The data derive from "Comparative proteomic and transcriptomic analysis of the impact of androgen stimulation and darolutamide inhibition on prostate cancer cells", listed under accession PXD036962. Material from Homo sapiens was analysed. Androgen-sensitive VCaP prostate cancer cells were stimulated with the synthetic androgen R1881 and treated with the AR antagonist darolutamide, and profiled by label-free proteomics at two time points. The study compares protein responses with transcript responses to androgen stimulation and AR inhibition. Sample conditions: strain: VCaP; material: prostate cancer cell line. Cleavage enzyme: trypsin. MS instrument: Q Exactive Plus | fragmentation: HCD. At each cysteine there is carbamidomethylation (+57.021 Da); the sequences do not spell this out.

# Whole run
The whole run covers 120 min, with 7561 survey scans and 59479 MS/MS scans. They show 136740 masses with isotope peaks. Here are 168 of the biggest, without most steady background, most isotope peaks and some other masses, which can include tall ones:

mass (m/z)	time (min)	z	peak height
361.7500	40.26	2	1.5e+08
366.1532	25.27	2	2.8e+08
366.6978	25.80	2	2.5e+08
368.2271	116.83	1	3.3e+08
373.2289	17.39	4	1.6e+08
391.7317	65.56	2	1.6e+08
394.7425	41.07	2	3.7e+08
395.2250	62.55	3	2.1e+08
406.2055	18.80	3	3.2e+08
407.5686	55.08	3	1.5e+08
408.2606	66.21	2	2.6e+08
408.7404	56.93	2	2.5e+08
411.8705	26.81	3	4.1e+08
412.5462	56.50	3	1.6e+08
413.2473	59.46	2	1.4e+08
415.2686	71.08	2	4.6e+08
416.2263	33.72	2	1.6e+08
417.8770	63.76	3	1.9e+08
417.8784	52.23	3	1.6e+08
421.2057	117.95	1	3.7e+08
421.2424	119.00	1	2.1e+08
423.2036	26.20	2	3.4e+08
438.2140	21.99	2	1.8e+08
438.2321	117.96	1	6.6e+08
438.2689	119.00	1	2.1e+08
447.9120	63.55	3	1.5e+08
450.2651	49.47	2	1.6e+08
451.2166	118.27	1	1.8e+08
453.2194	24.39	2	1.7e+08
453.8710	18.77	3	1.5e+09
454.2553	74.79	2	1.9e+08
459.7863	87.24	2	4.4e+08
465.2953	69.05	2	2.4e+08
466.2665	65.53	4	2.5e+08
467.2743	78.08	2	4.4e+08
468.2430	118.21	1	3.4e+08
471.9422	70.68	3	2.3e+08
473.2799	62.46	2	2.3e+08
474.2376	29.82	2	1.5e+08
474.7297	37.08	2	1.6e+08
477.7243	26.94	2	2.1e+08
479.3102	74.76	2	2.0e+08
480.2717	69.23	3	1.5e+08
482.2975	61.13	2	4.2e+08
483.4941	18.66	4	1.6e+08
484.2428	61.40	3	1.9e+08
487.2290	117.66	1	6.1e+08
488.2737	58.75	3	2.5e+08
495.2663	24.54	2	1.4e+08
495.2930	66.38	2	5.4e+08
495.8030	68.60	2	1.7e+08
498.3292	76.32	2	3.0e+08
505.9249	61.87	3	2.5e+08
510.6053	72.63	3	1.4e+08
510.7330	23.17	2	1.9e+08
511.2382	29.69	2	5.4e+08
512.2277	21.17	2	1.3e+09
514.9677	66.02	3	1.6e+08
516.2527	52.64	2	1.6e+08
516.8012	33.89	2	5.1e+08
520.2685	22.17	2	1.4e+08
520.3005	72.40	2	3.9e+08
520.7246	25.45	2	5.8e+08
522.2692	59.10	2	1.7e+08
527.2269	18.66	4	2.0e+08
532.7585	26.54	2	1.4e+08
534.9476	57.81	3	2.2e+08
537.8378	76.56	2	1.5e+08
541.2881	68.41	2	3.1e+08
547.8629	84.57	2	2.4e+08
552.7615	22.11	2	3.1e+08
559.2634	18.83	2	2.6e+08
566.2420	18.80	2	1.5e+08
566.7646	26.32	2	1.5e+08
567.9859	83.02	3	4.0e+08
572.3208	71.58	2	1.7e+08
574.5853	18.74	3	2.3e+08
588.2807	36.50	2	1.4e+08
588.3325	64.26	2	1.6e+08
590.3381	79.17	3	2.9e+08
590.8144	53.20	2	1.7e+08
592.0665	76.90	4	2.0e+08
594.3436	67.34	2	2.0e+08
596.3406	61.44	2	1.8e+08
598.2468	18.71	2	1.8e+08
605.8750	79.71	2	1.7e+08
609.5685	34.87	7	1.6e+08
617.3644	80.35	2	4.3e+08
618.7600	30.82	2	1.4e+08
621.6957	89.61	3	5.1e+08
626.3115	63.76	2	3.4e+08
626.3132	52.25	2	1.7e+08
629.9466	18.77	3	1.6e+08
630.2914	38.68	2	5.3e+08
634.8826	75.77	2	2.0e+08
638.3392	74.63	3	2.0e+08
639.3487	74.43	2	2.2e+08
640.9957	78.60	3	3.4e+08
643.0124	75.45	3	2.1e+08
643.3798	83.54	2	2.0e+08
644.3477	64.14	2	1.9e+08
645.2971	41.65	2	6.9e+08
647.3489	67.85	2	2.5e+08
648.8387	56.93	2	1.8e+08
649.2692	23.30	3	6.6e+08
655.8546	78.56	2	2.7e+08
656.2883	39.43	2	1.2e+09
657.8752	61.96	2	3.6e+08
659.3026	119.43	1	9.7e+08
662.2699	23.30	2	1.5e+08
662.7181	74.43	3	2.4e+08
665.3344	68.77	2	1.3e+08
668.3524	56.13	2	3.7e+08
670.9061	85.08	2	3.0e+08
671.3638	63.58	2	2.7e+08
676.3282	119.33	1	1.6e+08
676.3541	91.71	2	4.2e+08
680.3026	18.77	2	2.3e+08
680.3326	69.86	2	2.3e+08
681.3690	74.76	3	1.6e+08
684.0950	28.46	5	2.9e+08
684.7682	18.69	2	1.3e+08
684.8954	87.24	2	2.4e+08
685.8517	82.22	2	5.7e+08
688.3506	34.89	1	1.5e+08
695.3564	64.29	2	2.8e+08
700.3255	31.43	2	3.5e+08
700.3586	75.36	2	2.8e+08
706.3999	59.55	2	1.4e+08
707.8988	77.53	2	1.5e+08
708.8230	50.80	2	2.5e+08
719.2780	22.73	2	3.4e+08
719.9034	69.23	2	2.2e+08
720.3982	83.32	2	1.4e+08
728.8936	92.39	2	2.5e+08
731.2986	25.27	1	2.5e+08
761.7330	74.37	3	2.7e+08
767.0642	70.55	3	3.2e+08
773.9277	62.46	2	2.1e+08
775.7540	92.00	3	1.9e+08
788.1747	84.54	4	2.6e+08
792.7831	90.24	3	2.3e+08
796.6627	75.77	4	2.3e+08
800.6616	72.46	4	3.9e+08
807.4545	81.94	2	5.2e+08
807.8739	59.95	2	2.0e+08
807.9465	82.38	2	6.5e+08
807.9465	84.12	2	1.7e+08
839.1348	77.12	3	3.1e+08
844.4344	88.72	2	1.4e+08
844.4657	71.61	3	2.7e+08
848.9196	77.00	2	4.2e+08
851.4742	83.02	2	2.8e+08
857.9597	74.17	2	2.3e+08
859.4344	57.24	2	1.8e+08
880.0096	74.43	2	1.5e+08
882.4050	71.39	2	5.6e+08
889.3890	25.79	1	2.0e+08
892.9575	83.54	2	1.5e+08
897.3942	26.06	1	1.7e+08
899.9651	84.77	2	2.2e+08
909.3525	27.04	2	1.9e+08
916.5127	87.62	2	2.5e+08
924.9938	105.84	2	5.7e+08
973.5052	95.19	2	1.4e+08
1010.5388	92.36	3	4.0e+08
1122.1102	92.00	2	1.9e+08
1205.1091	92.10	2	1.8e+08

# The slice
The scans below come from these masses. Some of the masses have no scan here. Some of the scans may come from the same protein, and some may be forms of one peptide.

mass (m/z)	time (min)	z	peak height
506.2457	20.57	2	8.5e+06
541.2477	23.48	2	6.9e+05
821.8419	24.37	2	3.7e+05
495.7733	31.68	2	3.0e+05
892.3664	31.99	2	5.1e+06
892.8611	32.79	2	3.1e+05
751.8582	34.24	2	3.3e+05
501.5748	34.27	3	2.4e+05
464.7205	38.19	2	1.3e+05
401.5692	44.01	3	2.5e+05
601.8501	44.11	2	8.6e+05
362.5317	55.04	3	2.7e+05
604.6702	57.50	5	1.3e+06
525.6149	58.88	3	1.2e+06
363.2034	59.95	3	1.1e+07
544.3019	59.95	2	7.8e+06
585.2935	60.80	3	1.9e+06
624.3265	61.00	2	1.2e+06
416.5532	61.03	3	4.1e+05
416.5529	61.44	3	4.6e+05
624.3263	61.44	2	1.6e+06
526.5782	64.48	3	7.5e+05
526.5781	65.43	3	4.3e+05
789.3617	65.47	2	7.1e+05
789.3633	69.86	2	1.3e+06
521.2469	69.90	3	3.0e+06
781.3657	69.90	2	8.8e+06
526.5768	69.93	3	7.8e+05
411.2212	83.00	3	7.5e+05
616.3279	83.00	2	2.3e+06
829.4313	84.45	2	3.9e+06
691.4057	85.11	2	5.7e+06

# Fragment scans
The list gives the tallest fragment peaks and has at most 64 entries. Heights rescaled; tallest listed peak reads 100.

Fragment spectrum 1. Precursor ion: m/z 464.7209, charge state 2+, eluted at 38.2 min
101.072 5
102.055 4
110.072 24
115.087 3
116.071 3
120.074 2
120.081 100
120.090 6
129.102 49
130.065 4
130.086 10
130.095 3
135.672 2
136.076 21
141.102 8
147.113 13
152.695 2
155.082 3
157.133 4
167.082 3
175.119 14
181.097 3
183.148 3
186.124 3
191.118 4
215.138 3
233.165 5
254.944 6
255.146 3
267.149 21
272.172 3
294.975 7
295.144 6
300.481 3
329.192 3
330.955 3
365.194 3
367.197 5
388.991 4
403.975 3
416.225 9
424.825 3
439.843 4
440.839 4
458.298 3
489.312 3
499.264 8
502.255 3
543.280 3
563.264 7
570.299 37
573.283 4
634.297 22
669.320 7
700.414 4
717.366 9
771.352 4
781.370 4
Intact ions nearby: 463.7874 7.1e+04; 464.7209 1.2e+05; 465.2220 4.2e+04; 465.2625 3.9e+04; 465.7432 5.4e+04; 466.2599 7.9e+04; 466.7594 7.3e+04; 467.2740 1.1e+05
Candidates: {"FFAM[Oxidation]SGPR": "99%"}
Peak annotations:
120.08: imm. F
175.12: y1
255.15: y2-NH3
267.15: a2
272.17: y2
295.14: b2
329.19: y3
416.23: y4
499.26: y5-CH4SO
563.26: y5
570.30: y6-CH4SO
634.30: y6
717.37: y7-CH4SO
781.37: y7

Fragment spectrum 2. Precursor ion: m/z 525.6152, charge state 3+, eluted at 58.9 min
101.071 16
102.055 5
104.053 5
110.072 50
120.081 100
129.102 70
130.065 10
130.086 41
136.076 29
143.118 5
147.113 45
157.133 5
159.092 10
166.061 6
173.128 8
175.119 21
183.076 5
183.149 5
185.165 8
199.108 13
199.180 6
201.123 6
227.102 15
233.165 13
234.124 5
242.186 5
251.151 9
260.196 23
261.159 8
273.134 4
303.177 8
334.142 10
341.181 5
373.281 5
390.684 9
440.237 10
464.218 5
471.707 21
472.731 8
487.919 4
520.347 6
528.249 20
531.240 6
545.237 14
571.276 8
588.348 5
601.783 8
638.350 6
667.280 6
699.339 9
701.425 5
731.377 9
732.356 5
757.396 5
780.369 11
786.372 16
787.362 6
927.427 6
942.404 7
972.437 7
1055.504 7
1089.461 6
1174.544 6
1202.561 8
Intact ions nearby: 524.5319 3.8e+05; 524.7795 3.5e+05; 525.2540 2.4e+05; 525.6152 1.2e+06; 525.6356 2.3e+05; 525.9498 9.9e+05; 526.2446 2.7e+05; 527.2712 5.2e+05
Candidates: {"IHREEDFQFILK": "99%"}
Peak annotations:
101.07: imm. Q
102.06: imm. E
110.07: imm. H
120.08: imm. F
129.10: y1-H2O
130.09: y1-NH3
147.11: y1
233.17: internal-FI-CO
242.19: y2-H2O
251.15: b2
260.20: y2
261.16: internal-FI
373.28: y3
390.68: b6++
464.22: b7++
487.92: y11+++
520.35: y4
528.25: b8++
601.78: b9++
731.38: y11++
780.37: b6
927.43: b7
1202.56: b9
Likely interfering peptide: IPEFNWSQMHQR (3+, m/z 524.92): y1 175.12, y2 303.18, y3 440.24, y4 571.28, y5 699.34, y6 786.37

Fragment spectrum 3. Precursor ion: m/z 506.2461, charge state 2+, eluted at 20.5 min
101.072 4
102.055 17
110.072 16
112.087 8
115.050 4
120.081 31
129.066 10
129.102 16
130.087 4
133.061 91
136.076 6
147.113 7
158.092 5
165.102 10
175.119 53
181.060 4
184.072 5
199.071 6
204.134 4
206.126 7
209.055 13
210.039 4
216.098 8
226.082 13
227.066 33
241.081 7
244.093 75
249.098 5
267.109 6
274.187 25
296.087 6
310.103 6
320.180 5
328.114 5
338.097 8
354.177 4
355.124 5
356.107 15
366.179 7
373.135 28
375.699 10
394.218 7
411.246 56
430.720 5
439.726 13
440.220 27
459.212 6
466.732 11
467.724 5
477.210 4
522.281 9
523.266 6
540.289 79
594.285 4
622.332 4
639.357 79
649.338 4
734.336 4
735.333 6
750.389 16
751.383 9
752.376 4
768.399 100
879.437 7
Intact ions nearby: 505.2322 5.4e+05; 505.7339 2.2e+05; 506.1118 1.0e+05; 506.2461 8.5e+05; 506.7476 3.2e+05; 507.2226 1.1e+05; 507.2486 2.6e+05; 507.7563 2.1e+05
Candidates: {"DQEVEHVR": "99%"}
Peak annotations:
101.07: imm. Q
102.06: imm. E
110.07: imm. H
112.09: imm. R-NH3
158.09: y1-NH3
175.12: y1
216.10: a2
226.08: b2-H2O
227.07: b2-NH3
244.09: b2
249.10: internal-EH-H2O
267.11: internal-EH
274.19: y2
320.18: y5++
355.12: b3-H2O
356.11: b3-NH3
366.18: internal-VEH
373.14: b3
375.70: y6-H2O++
394.22: y3-NH3
411.25: y3
439.73: y7-H2O++
440.22: y7-NH3++
522.28: y4-H2O
523.27: y4-NH3
540.29: y4
622.33: y5-NH3
639.36: y5
750.39: y6-H2O
768.40: y6
879.44: y7-NH3

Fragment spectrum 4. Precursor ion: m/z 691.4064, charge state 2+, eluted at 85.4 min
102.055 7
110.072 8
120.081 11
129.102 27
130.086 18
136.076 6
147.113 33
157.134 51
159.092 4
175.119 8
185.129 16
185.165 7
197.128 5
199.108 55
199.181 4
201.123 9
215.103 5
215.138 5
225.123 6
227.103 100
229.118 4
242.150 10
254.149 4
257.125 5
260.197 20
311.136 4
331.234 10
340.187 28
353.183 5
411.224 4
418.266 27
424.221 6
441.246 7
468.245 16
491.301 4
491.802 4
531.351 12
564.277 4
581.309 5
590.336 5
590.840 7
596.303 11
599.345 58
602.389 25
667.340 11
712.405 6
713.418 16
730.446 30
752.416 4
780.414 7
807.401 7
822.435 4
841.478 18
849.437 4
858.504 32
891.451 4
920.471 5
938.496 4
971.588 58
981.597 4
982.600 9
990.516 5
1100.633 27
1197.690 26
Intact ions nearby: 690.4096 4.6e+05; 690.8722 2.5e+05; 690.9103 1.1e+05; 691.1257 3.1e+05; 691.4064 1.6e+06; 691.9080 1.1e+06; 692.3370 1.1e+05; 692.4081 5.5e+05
Candidates: {"ALPELQQALSALK": "99%"}
Peak annotations:
102.06: imm. E
129.10: y1-H2O
130.09: y1-NH3
147.11: y1
157.13: a2
185.13: b2
199.11: internal-PE-CO
201.12: internal-LS
227.10: internal-PE
242.15: internal-LQ
257.13: internal-QQ
260.20: y2
331.23: y3
340.19: internal-LPE
411.22: b4
418.27: y4
441.25: internal-LQQA
468.25: internal-PELQ
531.35: y5
590.34: y11-H2O++
596.30: internal-PELQQ
599.35: y11++
602.39: y6
667.34: internal-PELQQA
713.42: y7-NH3
730.45: y7
841.48: y8-NH3
858.50: y8
971.59: y9
1100.63: y10
1197.69: y11

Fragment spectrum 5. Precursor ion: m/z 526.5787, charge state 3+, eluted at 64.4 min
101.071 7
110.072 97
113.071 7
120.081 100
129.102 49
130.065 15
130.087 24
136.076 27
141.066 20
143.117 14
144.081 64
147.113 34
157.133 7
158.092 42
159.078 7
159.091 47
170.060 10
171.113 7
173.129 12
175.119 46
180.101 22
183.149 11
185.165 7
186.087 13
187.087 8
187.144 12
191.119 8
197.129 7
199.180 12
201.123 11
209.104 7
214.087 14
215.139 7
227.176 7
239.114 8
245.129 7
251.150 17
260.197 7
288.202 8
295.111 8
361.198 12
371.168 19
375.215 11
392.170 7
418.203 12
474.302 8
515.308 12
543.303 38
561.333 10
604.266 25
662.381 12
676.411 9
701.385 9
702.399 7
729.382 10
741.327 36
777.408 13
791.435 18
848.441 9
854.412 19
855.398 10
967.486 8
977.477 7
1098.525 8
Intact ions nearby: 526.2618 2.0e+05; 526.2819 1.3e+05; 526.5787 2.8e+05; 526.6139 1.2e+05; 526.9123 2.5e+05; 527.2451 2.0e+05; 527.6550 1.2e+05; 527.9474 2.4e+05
Candidates: {"NAFM[Oxidation]MLIHADQDR": "75%", "NAFMM[Oxidation]LIHADQDR": "25%"}
Positional isomers that this scan does not fully resolve.
Peak annotations under the best match:
101.07: imm. Q
110.07: imm. H
120.08: imm. F
158.09: a2
175.12: y1
186.09: b2
371.17: y6++
392.17: internal-M[Oxidation]ML
418.20: y3
604.27: y5
741.33: y6
854.41: y7
967.49: y8
1098.53: y9

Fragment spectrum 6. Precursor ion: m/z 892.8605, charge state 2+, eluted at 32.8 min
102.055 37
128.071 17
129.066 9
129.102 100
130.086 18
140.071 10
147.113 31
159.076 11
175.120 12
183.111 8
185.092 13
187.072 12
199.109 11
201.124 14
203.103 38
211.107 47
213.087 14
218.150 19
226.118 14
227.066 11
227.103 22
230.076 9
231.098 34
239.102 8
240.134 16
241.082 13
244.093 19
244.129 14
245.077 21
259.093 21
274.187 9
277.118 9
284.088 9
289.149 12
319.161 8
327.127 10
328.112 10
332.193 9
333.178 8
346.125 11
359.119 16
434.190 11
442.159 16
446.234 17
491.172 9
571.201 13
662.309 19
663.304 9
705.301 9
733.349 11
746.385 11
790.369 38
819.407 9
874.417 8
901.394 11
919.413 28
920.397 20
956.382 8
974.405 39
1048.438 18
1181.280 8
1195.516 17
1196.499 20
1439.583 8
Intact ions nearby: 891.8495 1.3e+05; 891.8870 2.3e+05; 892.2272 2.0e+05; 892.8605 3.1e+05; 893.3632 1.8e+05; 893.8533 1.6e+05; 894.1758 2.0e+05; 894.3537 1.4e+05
Candidates: {"TEDGGEFEEGASENNAK as its M+1 isotope": "55%"}
Peak annotations:
102.06: imm. E
129.10: y1-H2O
130.09: y1-NH3
147.11: y1
201.12: y2-NH3
203.10: a2
213.09: b2-H2O
218.15: y2
230.08: internal-DGG
231.10: b2
244.09: internal-GGE
328.11: b3-H2O
332.19: y3
346.13: b3
359.12: internal-EDGG
442.16: b5-H2O
446.23: y4
571.20: b6-H2O
662.31: y6
733.35: y7
790.37: y8
901.39: y9-H2O
919.41: y9
1195.52: y11

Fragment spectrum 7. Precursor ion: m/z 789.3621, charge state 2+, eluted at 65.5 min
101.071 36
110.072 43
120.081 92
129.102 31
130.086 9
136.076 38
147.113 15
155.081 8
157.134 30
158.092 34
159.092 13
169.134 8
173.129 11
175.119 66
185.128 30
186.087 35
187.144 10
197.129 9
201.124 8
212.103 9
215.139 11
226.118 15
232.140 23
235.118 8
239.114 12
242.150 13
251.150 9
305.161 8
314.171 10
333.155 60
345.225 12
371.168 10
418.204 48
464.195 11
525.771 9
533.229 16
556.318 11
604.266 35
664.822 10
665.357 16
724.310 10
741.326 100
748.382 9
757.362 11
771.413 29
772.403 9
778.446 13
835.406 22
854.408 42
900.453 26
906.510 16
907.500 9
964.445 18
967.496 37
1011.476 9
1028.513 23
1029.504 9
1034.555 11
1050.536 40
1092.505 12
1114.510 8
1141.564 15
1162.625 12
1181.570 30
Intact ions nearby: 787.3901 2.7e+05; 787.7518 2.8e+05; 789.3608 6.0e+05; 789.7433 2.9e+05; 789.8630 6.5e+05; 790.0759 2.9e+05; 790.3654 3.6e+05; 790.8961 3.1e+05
Candidates: {"NAFMM[Oxidation]LIHADQDR": "98%"}
Peak annotations:
101.07: imm. Q
110.07: imm. H
120.08: imm. F
158.09: a2
175.12: y1
186.09: b2
251.15: internal-IH
305.16: a3
333.16: b3
371.17: y6++
418.20: y3
464.20: b4
533.23: y4
604.27: y5
724.31: b6
741.33: y6
757.36: prec-CH4SO++
854.41: y7
967.50: y8
1050.54: y9-CH4SO
1181.57: y10-CH4SO

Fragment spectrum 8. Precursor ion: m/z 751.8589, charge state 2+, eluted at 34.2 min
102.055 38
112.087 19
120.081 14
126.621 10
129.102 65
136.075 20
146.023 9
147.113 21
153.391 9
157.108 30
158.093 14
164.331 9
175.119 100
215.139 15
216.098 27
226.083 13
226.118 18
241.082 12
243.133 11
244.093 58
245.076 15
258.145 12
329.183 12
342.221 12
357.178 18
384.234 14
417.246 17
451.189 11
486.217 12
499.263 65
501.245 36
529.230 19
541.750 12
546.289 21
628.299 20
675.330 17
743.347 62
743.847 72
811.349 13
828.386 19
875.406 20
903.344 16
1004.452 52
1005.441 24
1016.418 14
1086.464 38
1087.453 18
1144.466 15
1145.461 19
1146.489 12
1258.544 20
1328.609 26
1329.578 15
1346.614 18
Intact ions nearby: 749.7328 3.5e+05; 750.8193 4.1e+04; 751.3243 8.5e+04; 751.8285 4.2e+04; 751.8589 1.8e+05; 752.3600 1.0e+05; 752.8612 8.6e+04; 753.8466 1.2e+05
Candidates: {"RQVDEAEEEIER": "99%"}
Peak annotations:
102.06: imm. E
112.09: imm. R-NH3
157.11: y1-H2O
158.09: y1-NH3
175.12: y1
215.14: internal-EI-CO
243.13: internal-EI
245.08: internal-DE
384.23: b3
417.25: y3
499.26: b4
546.29: y4
628.30: b5
675.33: y5
743.35: prec-NH3++
743.85: prec-NH3++ iso1
811.35: b7-NH3
828.39: b7
875.41: y7
1004.45: y8
1086.46: b9
1328.61: b11
1329.58: y11-NH3
1346.61: y11

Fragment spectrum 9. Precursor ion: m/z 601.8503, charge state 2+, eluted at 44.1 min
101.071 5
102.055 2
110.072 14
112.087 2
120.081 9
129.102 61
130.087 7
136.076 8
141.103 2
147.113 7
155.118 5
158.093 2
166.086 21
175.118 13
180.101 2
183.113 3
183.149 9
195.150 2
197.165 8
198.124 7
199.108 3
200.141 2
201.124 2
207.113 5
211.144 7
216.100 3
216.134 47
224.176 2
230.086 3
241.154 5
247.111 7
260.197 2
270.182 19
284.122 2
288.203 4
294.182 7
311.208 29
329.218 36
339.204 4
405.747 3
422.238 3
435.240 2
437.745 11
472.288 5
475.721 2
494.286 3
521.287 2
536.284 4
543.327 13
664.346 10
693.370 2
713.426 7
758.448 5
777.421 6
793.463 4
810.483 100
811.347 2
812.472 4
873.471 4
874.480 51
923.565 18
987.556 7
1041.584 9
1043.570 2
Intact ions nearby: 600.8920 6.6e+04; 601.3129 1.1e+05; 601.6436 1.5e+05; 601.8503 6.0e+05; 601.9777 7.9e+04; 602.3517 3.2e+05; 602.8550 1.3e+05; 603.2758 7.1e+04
Candidates: {"SKLPLQTIM[Oxidation]R": "99%"}
Peak annotations:
101.07: imm. Q
112.09: imm. R-NH3
158.09: y1-NH3
175.12: y1
198.12: b2-H2O
199.11: b2-NH3
216.13: b2
270.18: b5++
311.21: b3-H2O
329.22: b3
339.20: internal-PLQ
405.75: y7-CH4SO++
435.24: y3
437.75: y7++
472.29: y4-CH4SO
494.29: y8++
536.28: y4
664.35: y5
713.43: y6-CH4SO
777.42: y6
810.48: y7-CH4SO
874.48: y7
923.57: y8-CH4SO
987.56: y8

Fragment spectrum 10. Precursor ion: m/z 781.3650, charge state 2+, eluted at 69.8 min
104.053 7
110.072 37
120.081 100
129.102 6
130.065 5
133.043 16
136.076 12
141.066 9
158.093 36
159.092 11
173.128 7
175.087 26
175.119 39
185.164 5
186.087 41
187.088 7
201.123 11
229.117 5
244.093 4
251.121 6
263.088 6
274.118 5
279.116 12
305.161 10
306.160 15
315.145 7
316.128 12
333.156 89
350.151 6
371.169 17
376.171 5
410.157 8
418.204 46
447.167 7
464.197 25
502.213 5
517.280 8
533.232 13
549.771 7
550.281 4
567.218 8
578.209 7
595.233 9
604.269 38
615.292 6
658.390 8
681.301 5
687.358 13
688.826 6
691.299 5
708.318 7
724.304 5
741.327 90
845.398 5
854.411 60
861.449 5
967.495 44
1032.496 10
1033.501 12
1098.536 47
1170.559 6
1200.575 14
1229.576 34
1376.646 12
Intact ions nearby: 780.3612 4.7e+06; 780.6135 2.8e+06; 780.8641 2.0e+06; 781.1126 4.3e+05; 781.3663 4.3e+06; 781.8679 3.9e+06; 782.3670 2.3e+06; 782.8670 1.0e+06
Compared with scan 7, the neutral mass is about 15.99 Da lighter. The peaks in common include scan 7's y1, y3, y4, y5, y6, y6++, y7 and y8. Shifted by that mass: scan 7's b6 to 708.32.
Candidates: {"NAFMMLIHADQDR": "99%"}
Peak annotations:
104.05: imm. M
110.07: imm. H
120.08: imm. F
158.09: a2
175.12: y1
186.09: b2
244.09: internal-DQ
251.12: internal-FM-CO
263.09: internal-MM
279.12: internal-FM
305.16: a3
315.15: b3-H2O
316.13: b3-NH3
333.16: b3
350.15: internal-AFM
371.17: y6++
376.17: internal-MML
410.16: internal-FMM
418.20: y3
447.17: b4-NH3
464.20: b4
533.23: y4
549.77: y9++
578.21: b5-NH3
595.23: b5
604.27: y5
615.29: y10++
688.83: y11++
691.30: b6-NH3
708.32: b6
724.30: y6-NH3
741.33: y6
854.41: y7
967.50: y8
1098.54: y9
1229.58: y10
1376.65: y11

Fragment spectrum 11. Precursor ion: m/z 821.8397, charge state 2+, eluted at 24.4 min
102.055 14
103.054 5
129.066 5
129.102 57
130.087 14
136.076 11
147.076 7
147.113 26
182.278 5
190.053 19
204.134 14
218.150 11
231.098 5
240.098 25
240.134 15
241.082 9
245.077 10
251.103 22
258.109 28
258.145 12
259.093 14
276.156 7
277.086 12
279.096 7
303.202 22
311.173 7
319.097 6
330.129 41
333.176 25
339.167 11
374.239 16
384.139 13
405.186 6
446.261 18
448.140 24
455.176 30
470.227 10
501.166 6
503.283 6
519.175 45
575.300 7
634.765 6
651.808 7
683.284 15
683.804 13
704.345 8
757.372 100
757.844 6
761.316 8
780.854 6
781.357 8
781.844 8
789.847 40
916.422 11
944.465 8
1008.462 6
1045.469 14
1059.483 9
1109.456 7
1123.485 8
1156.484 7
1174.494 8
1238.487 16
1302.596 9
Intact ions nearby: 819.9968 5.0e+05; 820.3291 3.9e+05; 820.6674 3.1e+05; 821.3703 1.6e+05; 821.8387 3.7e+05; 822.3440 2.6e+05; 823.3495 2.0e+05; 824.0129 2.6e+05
Candidates: {"M[Oxidation]EKEEM[Oxidation]EEELGEK": "90%"}
Peak annotations:
102.06: imm. E
129.10: y1-H2O
130.09: y1-NH3
147.11: y1
258.15: y2-H2O
276.16: y2
277.09: b2
333.18: y3
405.19: b3
446.26: y4
470.23: b4-CH4SO
575.30: y5
651.81: y11-CH4SO++
683.80: y11++
704.35: y6
789.85: prec-CH4SO++
916.42: y8-CH4SO
1045.47: y9-CH4SO
1109.46: y9
1238.49: y10
1302.60: y11-CH4SO

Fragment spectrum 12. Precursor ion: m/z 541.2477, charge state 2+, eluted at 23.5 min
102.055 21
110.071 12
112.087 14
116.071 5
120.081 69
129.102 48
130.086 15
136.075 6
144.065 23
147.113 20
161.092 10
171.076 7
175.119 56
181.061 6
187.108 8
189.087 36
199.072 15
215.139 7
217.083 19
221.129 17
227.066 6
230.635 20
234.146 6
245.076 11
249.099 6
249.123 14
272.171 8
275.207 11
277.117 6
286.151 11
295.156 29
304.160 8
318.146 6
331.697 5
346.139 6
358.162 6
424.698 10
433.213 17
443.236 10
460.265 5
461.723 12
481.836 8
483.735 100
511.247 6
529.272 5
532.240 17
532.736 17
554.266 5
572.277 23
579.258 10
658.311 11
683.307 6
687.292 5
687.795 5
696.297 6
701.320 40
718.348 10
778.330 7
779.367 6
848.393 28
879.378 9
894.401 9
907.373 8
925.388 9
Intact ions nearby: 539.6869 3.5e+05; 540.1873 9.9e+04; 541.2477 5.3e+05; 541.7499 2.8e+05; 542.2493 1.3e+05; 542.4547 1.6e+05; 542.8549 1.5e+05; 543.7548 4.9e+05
Candidates: {"DTFEERER": "99%"}
Peak annotations:
102.06: imm. E
112.09: imm. R-NH3
120.08: imm. F
175.12: y1
189.09: a2
199.07: b2-H2O
217.08: b2
221.13: internal-TF-CO
249.12: internal-TF
277.12: internal-FE
286.15: y2-H2O
295.16: y4++
304.16: y2
346.14: b3-H2O
424.70: y6-NH3++
433.21: y6++
443.24: y3-NH3
460.27: y3
483.74: y7++
532.24: prec-H2O++
532.74: prec-NH3++
572.28: y4-NH3
701.32: y5-NH3
718.35: y5
778.33: b6
848.39: y6-NH3
879.38: a7
907.37: b7

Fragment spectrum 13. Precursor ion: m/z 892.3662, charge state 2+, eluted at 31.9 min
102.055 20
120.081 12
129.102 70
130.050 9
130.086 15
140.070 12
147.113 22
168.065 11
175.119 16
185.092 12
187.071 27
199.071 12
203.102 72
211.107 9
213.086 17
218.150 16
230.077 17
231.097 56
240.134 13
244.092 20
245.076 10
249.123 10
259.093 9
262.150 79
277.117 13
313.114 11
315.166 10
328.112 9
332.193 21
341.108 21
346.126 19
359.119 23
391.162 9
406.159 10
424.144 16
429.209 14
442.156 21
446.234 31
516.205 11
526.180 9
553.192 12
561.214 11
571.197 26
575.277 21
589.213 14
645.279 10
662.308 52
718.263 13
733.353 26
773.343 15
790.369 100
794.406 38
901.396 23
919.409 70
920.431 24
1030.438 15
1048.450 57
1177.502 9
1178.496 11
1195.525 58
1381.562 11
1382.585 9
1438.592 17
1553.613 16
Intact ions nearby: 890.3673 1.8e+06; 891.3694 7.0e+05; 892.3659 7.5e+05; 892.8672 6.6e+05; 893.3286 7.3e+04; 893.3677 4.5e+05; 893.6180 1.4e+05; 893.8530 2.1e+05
Candidates: {"TEDGGEFEEGASENNAK": "99%"}
Peak annotations:
102.06: imm. E
120.08: imm. F
129.10: y1-H2O
130.09: y1-NH3
147.11: y1
187.07: internal-GE
203.10: a2
213.09: b2-H2O
218.15: y2
230.08: internal-DGG
231.10: b2
244.09: internal-EN
245.08: internal-ED
249.12: internal-EF-CO
259.09: internal-EE
277.12: internal-EF
315.17: y3-NH3
328.11: b3-H2O
332.19: y3
346.13: b3
359.12: internal-EDGG
391.16: internal-GGEF
406.16: internal-EFE
429.21: y4-NH3
442.16: b5-H2O
446.23: y4
561.21: a6
571.20: b6-H2O
575.28: y5
589.21: b6
645.28: y6-NH3
662.31: y6
718.26: b7-H2O
733.35: y7
773.34: y8-NH3
790.37: y8
901.40: y9-H2O
919.41: y9
1030.44: y10-H2O
1048.45: y10
1177.50: y11-H2O
1178.50: y11-NH3
1195.53: y11
1381.56: y13
1438.59: y14
1553.61: y15

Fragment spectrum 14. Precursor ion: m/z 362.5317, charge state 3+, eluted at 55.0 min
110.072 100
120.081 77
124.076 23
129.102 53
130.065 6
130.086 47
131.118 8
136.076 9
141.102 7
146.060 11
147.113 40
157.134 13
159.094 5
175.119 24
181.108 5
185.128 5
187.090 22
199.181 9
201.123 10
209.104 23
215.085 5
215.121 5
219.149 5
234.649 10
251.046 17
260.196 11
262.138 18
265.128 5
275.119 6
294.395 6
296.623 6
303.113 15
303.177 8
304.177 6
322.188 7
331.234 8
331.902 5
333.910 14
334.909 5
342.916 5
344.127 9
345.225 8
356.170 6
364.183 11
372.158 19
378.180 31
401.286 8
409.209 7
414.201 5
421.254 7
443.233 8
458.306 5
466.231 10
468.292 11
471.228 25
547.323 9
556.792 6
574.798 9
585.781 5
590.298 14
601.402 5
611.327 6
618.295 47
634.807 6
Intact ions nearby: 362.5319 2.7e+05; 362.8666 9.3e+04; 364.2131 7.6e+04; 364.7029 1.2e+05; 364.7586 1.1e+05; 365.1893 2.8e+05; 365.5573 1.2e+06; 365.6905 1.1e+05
Candidates: {"M[Oxidation]LE[Dehydrated]VFHAIK": "85%"}
Peak annotations:
110.07: imm. H
120.08: imm. F
129.10: y1-H2O
130.09: y1-NH3
147.11: y1
157.13: internal-AI-CO
181.11: internal-HA-CO
185.13: internal-AI
209.10: internal-HA
234.65: y4++
260.20: y2
322.19: internal-HAI
331.23: y3
356.17: internal-FHA
372.16: b3
378.18: b6++
443.23: a4
468.29: y4
471.23: b4
590.30: a5
618.30: b5

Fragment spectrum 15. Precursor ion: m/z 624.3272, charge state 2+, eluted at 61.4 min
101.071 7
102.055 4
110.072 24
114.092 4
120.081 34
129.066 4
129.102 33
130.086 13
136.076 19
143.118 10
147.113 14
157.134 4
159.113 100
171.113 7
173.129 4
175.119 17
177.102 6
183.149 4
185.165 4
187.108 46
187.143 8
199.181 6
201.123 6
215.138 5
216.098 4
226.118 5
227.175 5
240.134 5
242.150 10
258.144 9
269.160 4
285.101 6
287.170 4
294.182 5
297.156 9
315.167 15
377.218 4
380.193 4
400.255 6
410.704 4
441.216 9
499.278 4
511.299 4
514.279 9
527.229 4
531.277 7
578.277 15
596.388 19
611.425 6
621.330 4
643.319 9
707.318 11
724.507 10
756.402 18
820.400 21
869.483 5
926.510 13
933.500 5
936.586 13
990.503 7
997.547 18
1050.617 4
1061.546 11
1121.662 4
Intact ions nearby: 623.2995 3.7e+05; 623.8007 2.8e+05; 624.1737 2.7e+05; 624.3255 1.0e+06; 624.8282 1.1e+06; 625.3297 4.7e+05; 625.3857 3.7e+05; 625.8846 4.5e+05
Candidates: {"SVAGILEHM[Oxidation]FK": "99%"}
Peak annotations:
101.07: internal-AG-CO
102.06: imm. E
110.07: imm. H
120.08: imm. F
129.07: internal-AG
129.10: y1-H2O
130.09: y1-NH3
143.12: internal-VA-CO
147.11: y1
159.11: a2
171.11: internal-VA
187.11: b2
199.18: internal-IL-CO
227.18: internal-IL
240.13: b3-H2O
242.15: internal-AGI
258.14: b3
285.10: internal-HM[Oxidation]
287.17: a4
294.18: y2
297.16: b4-H2O
315.17: b4
377.22: y3-CH4SO
380.19: internal-LEH
410.70: y6++
441.22: y3
499.28: y9-CH4SO++
514.28: y4-CH4SO
527.23: internal-LEHM[Oxidation]
531.28: y9++
578.28: y4
643.32: y5-CH4SO
707.32: y5
756.40: y6-CH4SO
820.40: y6
869.48: y7-CH4SO
926.51: y8-CH4SO
990.50: y8
997.55: y9-CH4SO
1061.55: y9

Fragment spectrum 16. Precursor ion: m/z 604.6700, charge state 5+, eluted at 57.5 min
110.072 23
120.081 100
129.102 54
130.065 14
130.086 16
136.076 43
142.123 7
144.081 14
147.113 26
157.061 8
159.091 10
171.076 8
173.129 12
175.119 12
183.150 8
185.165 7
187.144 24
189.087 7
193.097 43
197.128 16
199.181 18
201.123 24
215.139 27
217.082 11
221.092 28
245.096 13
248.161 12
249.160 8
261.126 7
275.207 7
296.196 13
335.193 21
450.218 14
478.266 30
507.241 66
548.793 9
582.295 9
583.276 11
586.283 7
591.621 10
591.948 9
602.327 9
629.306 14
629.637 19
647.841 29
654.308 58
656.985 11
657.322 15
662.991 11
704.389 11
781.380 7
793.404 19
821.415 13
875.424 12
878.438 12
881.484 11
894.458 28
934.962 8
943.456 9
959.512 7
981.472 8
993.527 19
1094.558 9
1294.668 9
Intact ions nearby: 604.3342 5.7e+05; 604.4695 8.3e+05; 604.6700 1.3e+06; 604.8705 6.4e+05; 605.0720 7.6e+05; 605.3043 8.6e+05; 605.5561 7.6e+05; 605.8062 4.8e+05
Candidates: unassigned

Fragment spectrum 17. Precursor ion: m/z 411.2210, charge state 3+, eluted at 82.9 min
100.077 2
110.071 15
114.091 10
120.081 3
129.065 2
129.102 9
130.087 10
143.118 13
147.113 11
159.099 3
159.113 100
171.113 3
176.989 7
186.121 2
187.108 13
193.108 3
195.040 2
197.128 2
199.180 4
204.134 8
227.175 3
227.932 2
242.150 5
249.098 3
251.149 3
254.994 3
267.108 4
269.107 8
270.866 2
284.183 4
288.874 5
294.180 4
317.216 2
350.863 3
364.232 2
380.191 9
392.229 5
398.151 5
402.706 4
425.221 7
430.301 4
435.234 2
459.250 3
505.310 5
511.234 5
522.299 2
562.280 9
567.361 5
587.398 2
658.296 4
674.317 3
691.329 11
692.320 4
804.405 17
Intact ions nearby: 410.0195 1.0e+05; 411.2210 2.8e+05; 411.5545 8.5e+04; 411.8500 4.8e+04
Relative to scan 15, this peptide measures about 16.00 Da lighter. Recurring here: scan 15's b2, y1 and y2. Shifted by that mass, divided by the ion's charge: that scan's y3 to 425.22, y4 to 562.28, y5 to 691.33, y6 to 804.41, y6++ to 402.71.
Candidates: {"SVAGILEHMFK": "99%"}
Peak annotations:
110.07: imm. H
120.08: imm. F
129.07: internal-AG
129.10: y1-H2O
130.09: y1-NH3
143.12: internal-VA-CO
147.11: y1
159.11: a2
171.11: internal-VA
187.11: b2
199.18: internal-IL-CO
227.18: internal-IL
242.15: internal-AGI
249.10: internal-EH-H2O
267.11: internal-EH
269.11: internal-HM
294.18: y2
380.19: internal-LEH
398.15: internal-EHM
402.71: y6++
425.22: y3
459.25: y7++
511.23: internal-LEHM
562.28: y4
691.33: y5
804.41: y6

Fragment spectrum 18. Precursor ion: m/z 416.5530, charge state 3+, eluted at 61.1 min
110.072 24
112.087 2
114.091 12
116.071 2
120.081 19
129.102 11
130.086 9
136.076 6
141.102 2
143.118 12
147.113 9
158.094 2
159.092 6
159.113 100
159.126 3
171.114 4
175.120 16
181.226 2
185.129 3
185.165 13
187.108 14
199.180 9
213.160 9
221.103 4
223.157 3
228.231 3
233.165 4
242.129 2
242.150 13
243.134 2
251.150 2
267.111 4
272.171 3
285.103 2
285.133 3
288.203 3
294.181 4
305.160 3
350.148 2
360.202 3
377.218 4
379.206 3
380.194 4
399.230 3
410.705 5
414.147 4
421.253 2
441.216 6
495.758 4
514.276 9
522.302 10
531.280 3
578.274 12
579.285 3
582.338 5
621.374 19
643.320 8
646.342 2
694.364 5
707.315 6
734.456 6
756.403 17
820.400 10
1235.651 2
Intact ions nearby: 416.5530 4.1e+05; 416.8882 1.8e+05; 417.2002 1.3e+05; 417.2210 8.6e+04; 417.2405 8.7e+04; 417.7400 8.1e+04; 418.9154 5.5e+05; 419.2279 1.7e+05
The same neutral mass as scan 15, in a different charge state and at about the same time. Recurring here: that scan's y1, y2, y3, y4, y5, y6, y6++ and y9++.
Candidates: {"SVAGILEHM[Oxidation]FK": "99%"}
Peak annotations:
110.07: imm. H
120.08: imm. F
129.10: y1-H2O
130.09: y1-NH3
143.12: internal-VA-CO
147.11: y1
159.11: a2
171.11: internal-VA
187.11: b2
242.15: internal-AGI
243.13: internal-LE
267.11: internal-EH
285.10: internal-HM[Oxidation]
294.18: y2
377.22: y3-CH4SO
380.19: internal-LEH
410.71: y6++
414.15: internal-EHM[Oxidation]
441.22: y3
495.76: y8++
514.28: y4-CH4SO
531.28: y9++
578.27: y4
643.32: y5-CH4SO
707.32: y5
756.40: y6-CH4SO
820.40: y6
Likely interfering peptide: VLVTVFR (2+, m/z 417.27): y1 175.12, b2 213.16, y3 421.25, y4 522.30, y5 621.37, y6 734.46

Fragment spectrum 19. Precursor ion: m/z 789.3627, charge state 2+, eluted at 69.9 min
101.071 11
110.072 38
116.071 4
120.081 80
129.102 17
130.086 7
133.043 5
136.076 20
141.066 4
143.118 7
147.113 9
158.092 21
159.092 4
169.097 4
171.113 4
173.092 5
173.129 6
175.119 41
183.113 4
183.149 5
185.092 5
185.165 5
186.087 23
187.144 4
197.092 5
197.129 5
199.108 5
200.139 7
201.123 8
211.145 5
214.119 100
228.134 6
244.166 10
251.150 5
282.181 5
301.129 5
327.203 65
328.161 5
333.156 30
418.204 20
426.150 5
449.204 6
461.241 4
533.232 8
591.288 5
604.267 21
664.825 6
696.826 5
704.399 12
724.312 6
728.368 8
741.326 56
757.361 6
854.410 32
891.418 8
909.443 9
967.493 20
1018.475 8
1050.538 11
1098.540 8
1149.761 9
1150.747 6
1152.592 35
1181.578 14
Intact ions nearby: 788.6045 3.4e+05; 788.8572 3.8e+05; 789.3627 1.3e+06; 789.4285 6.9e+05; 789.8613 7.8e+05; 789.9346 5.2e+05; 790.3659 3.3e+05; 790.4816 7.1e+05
Same precursor as scan 7, but 4 min later. A modification may sit on another residue here, which would move the fragments between the two sites. Recurring here: scan 7's b6, y1, y3, y4, y5, y6, y7 and y8.
Candidates: {"NAFM[Oxidation]MLIHADQDR": "90%", "NAFMM[Oxidation]LIHADQDR": "10%"}
Positional isomers that this scan does not fully resolve.
Peak annotations under the best match:
101.07: imm. Q
110.07: imm. H
120.08: imm. F
158.09: a2
175.12: y1
186.09: b2
251.15: internal-IH
333.16: b3
418.20: y3
426.15: internal-FM[Oxidation]M
533.23: y4
604.27: y5
664.83: y11-CH4SO++
696.83: y11++
724.31: b6
741.33: y6
757.36: prec-CH4SO++
854.41: y7
967.49: y8
1098.54: y9
1181.58: y10-CH4SO

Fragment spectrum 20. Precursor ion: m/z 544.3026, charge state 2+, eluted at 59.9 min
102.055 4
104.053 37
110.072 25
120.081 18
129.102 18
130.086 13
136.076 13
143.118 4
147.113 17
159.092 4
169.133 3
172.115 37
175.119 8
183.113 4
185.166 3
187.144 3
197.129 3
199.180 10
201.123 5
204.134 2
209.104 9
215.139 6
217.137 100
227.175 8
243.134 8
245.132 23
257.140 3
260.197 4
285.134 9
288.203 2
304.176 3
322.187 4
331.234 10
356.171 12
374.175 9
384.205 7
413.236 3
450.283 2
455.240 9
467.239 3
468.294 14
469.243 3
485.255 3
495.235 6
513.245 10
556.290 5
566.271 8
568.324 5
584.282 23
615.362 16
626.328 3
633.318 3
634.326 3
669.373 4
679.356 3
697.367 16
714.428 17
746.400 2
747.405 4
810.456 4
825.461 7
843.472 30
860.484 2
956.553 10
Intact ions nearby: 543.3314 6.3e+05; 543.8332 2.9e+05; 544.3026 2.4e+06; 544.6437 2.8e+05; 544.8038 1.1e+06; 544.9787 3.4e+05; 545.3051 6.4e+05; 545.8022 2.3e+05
Against scan 14, this peptide measures about 2.02 Da heavier. Shared peaks include that scan's y1, y2, y3 and y4. Shifted by that mass: scan 14's b3 to 374.18.
Candidates: {"MLEVFHAIK": "99%"}
Peak annotations:
102.06: imm. E
104.05: imm. M
110.07: imm. H
120.08: imm. F
129.10: y1-H2O
130.09: y1-NH3
147.11: y1
209.10: internal-HA
215.14: internal-LE-CO
217.14: a2
243.13: internal-LE
245.13: b2
257.14: internal-FH-CO
260.20: y2
285.13: internal-FH
322.19: internal-HAI
331.23: y3
356.17: internal-FHA
374.18: b3
384.21: internal-VFH
413.24: y7-H2O++
450.28: y4-H2O
455.24: internal-VFHA
468.29: y4
513.25: internal-EVFH
615.36: y5
714.43: y6
825.46: y7-H2O
843.47: y7
956.55: y8

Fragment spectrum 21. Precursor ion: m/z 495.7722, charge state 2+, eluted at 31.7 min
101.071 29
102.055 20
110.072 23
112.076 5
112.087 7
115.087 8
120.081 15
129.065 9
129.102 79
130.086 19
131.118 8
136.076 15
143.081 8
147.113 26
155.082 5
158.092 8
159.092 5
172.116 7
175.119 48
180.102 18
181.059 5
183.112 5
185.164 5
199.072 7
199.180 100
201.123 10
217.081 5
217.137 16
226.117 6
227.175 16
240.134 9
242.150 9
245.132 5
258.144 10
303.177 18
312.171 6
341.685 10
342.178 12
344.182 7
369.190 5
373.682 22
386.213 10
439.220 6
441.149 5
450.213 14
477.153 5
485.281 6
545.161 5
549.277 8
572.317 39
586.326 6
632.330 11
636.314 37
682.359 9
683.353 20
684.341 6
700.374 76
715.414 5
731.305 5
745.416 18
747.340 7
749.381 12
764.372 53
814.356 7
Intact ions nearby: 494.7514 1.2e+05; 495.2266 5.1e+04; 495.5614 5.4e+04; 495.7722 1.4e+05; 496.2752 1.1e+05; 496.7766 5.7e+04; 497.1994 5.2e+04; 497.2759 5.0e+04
Candidates: {"LIQSVM[Oxidation]GAR": "99%"}
Peak annotations:
101.07: imm. Q
112.09: imm. R-NH3
158.09: y1-NH3
175.12: y1
199.18: a2
227.18: b2
303.18: y3
373.68: y7-H2O++
386.21: y4-CH4SO
450.21: y4
485.28: y5-CH4SO
549.28: y5
572.32: y6-CH4SO
636.31: y6
700.37: y7-CH4SO
747.34: y7-NH3
764.37: y7

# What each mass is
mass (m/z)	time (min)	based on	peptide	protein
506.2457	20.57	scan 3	DQEVEHVR	CGN
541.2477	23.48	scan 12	DTFEERER	CGN
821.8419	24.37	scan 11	M[Oxidation]EKEEM[Oxidation]EEELGEK	CGN
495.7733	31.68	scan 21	LIQSVM[Oxidation]GAR	SARM1
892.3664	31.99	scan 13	TEDGGEFEEGASENNAK	HTATSF1
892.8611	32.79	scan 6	TEDGGEFEEGASENNAK as its M+1 isotope (uncertain)	HTATSF1, if the peptide is right
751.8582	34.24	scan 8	RQVDEAEEEIER	CGN
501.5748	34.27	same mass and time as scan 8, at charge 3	RQVDEAEEEIER	CGN
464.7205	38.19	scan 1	FFAM[Oxidation]SGPR	SARM1
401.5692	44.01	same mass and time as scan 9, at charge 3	SKLPLQTIM[Oxidation]R	HID1
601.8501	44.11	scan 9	SKLPLQTIM[Oxidation]R	HID1
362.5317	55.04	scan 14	M[Oxidation]LE[Dehydrated]VFHAIK	COPB1
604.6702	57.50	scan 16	unassigned	-
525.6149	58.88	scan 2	IHREEDFQFILK	HID1
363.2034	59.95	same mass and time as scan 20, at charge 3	MLEVFHAIK	COPB1
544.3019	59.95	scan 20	MLEVFHAIK	COPB1
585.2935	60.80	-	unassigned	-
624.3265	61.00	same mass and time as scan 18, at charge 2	SVAGILEHM[Oxidation]FK	SARM1
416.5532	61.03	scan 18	SVAGILEHM[Oxidation]FK	SARM1
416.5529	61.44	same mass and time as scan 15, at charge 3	SVAGILEHM[Oxidation]FK	SARM1
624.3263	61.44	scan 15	SVAGILEHM[Oxidation]FK	SARM1
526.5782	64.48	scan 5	NAFM[Oxidation]MLIHADQDR (site uncertain)	COPB1
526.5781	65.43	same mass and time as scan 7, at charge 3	NAFMM[Oxidation]LIHADQDR	COPB1
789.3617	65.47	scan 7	NAFMM[Oxidation]LIHADQDR	COPB1
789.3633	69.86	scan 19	NAFM[Oxidation]MLIHADQDR (site uncertain)	COPB1
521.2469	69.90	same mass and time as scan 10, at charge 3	NAFMMLIHADQDR	COPB1
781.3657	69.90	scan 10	NAFMMLIHADQDR	COPB1
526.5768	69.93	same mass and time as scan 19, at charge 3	NAFM[Oxidation]MLIHADQDR (site uncertain)	COPB1
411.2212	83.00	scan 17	SVAGILEHMFK	SARM1
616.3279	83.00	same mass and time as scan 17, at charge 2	SVAGILEHMFK	SARM1
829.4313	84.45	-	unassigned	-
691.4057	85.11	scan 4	ALPELQQALSALK	SARM1

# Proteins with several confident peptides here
- Scans 1, 4, 15, 17, 18 and 21: 4 peptides of NAD(+) hydrolase SARM1 (SARM1, Q6SZW1). These scans cover residues 15-22, 68-80, 183-193 and 607-615 of its 724 residues.
- Scans 2 and 9: 2 peptides of Protein HID1 (HID1, Q8IV36). These scans cover residues 332-343 and 690-699 of its 788 residues.
- Scans 3, 8, 11 and 12: 4 peptides of Cingulin (CGN, Q9P2M7). These scans cover residues 222-229, 512-519, 594-606 and 1112-1123 of its 1203 residues.
- Scans 5, 7, 10, 14, 19 and 20: 2 peptides of Coatomer subunit beta (COPB1, P53618). These scans cover residues 192-204 and 442-450 of its 953 residues.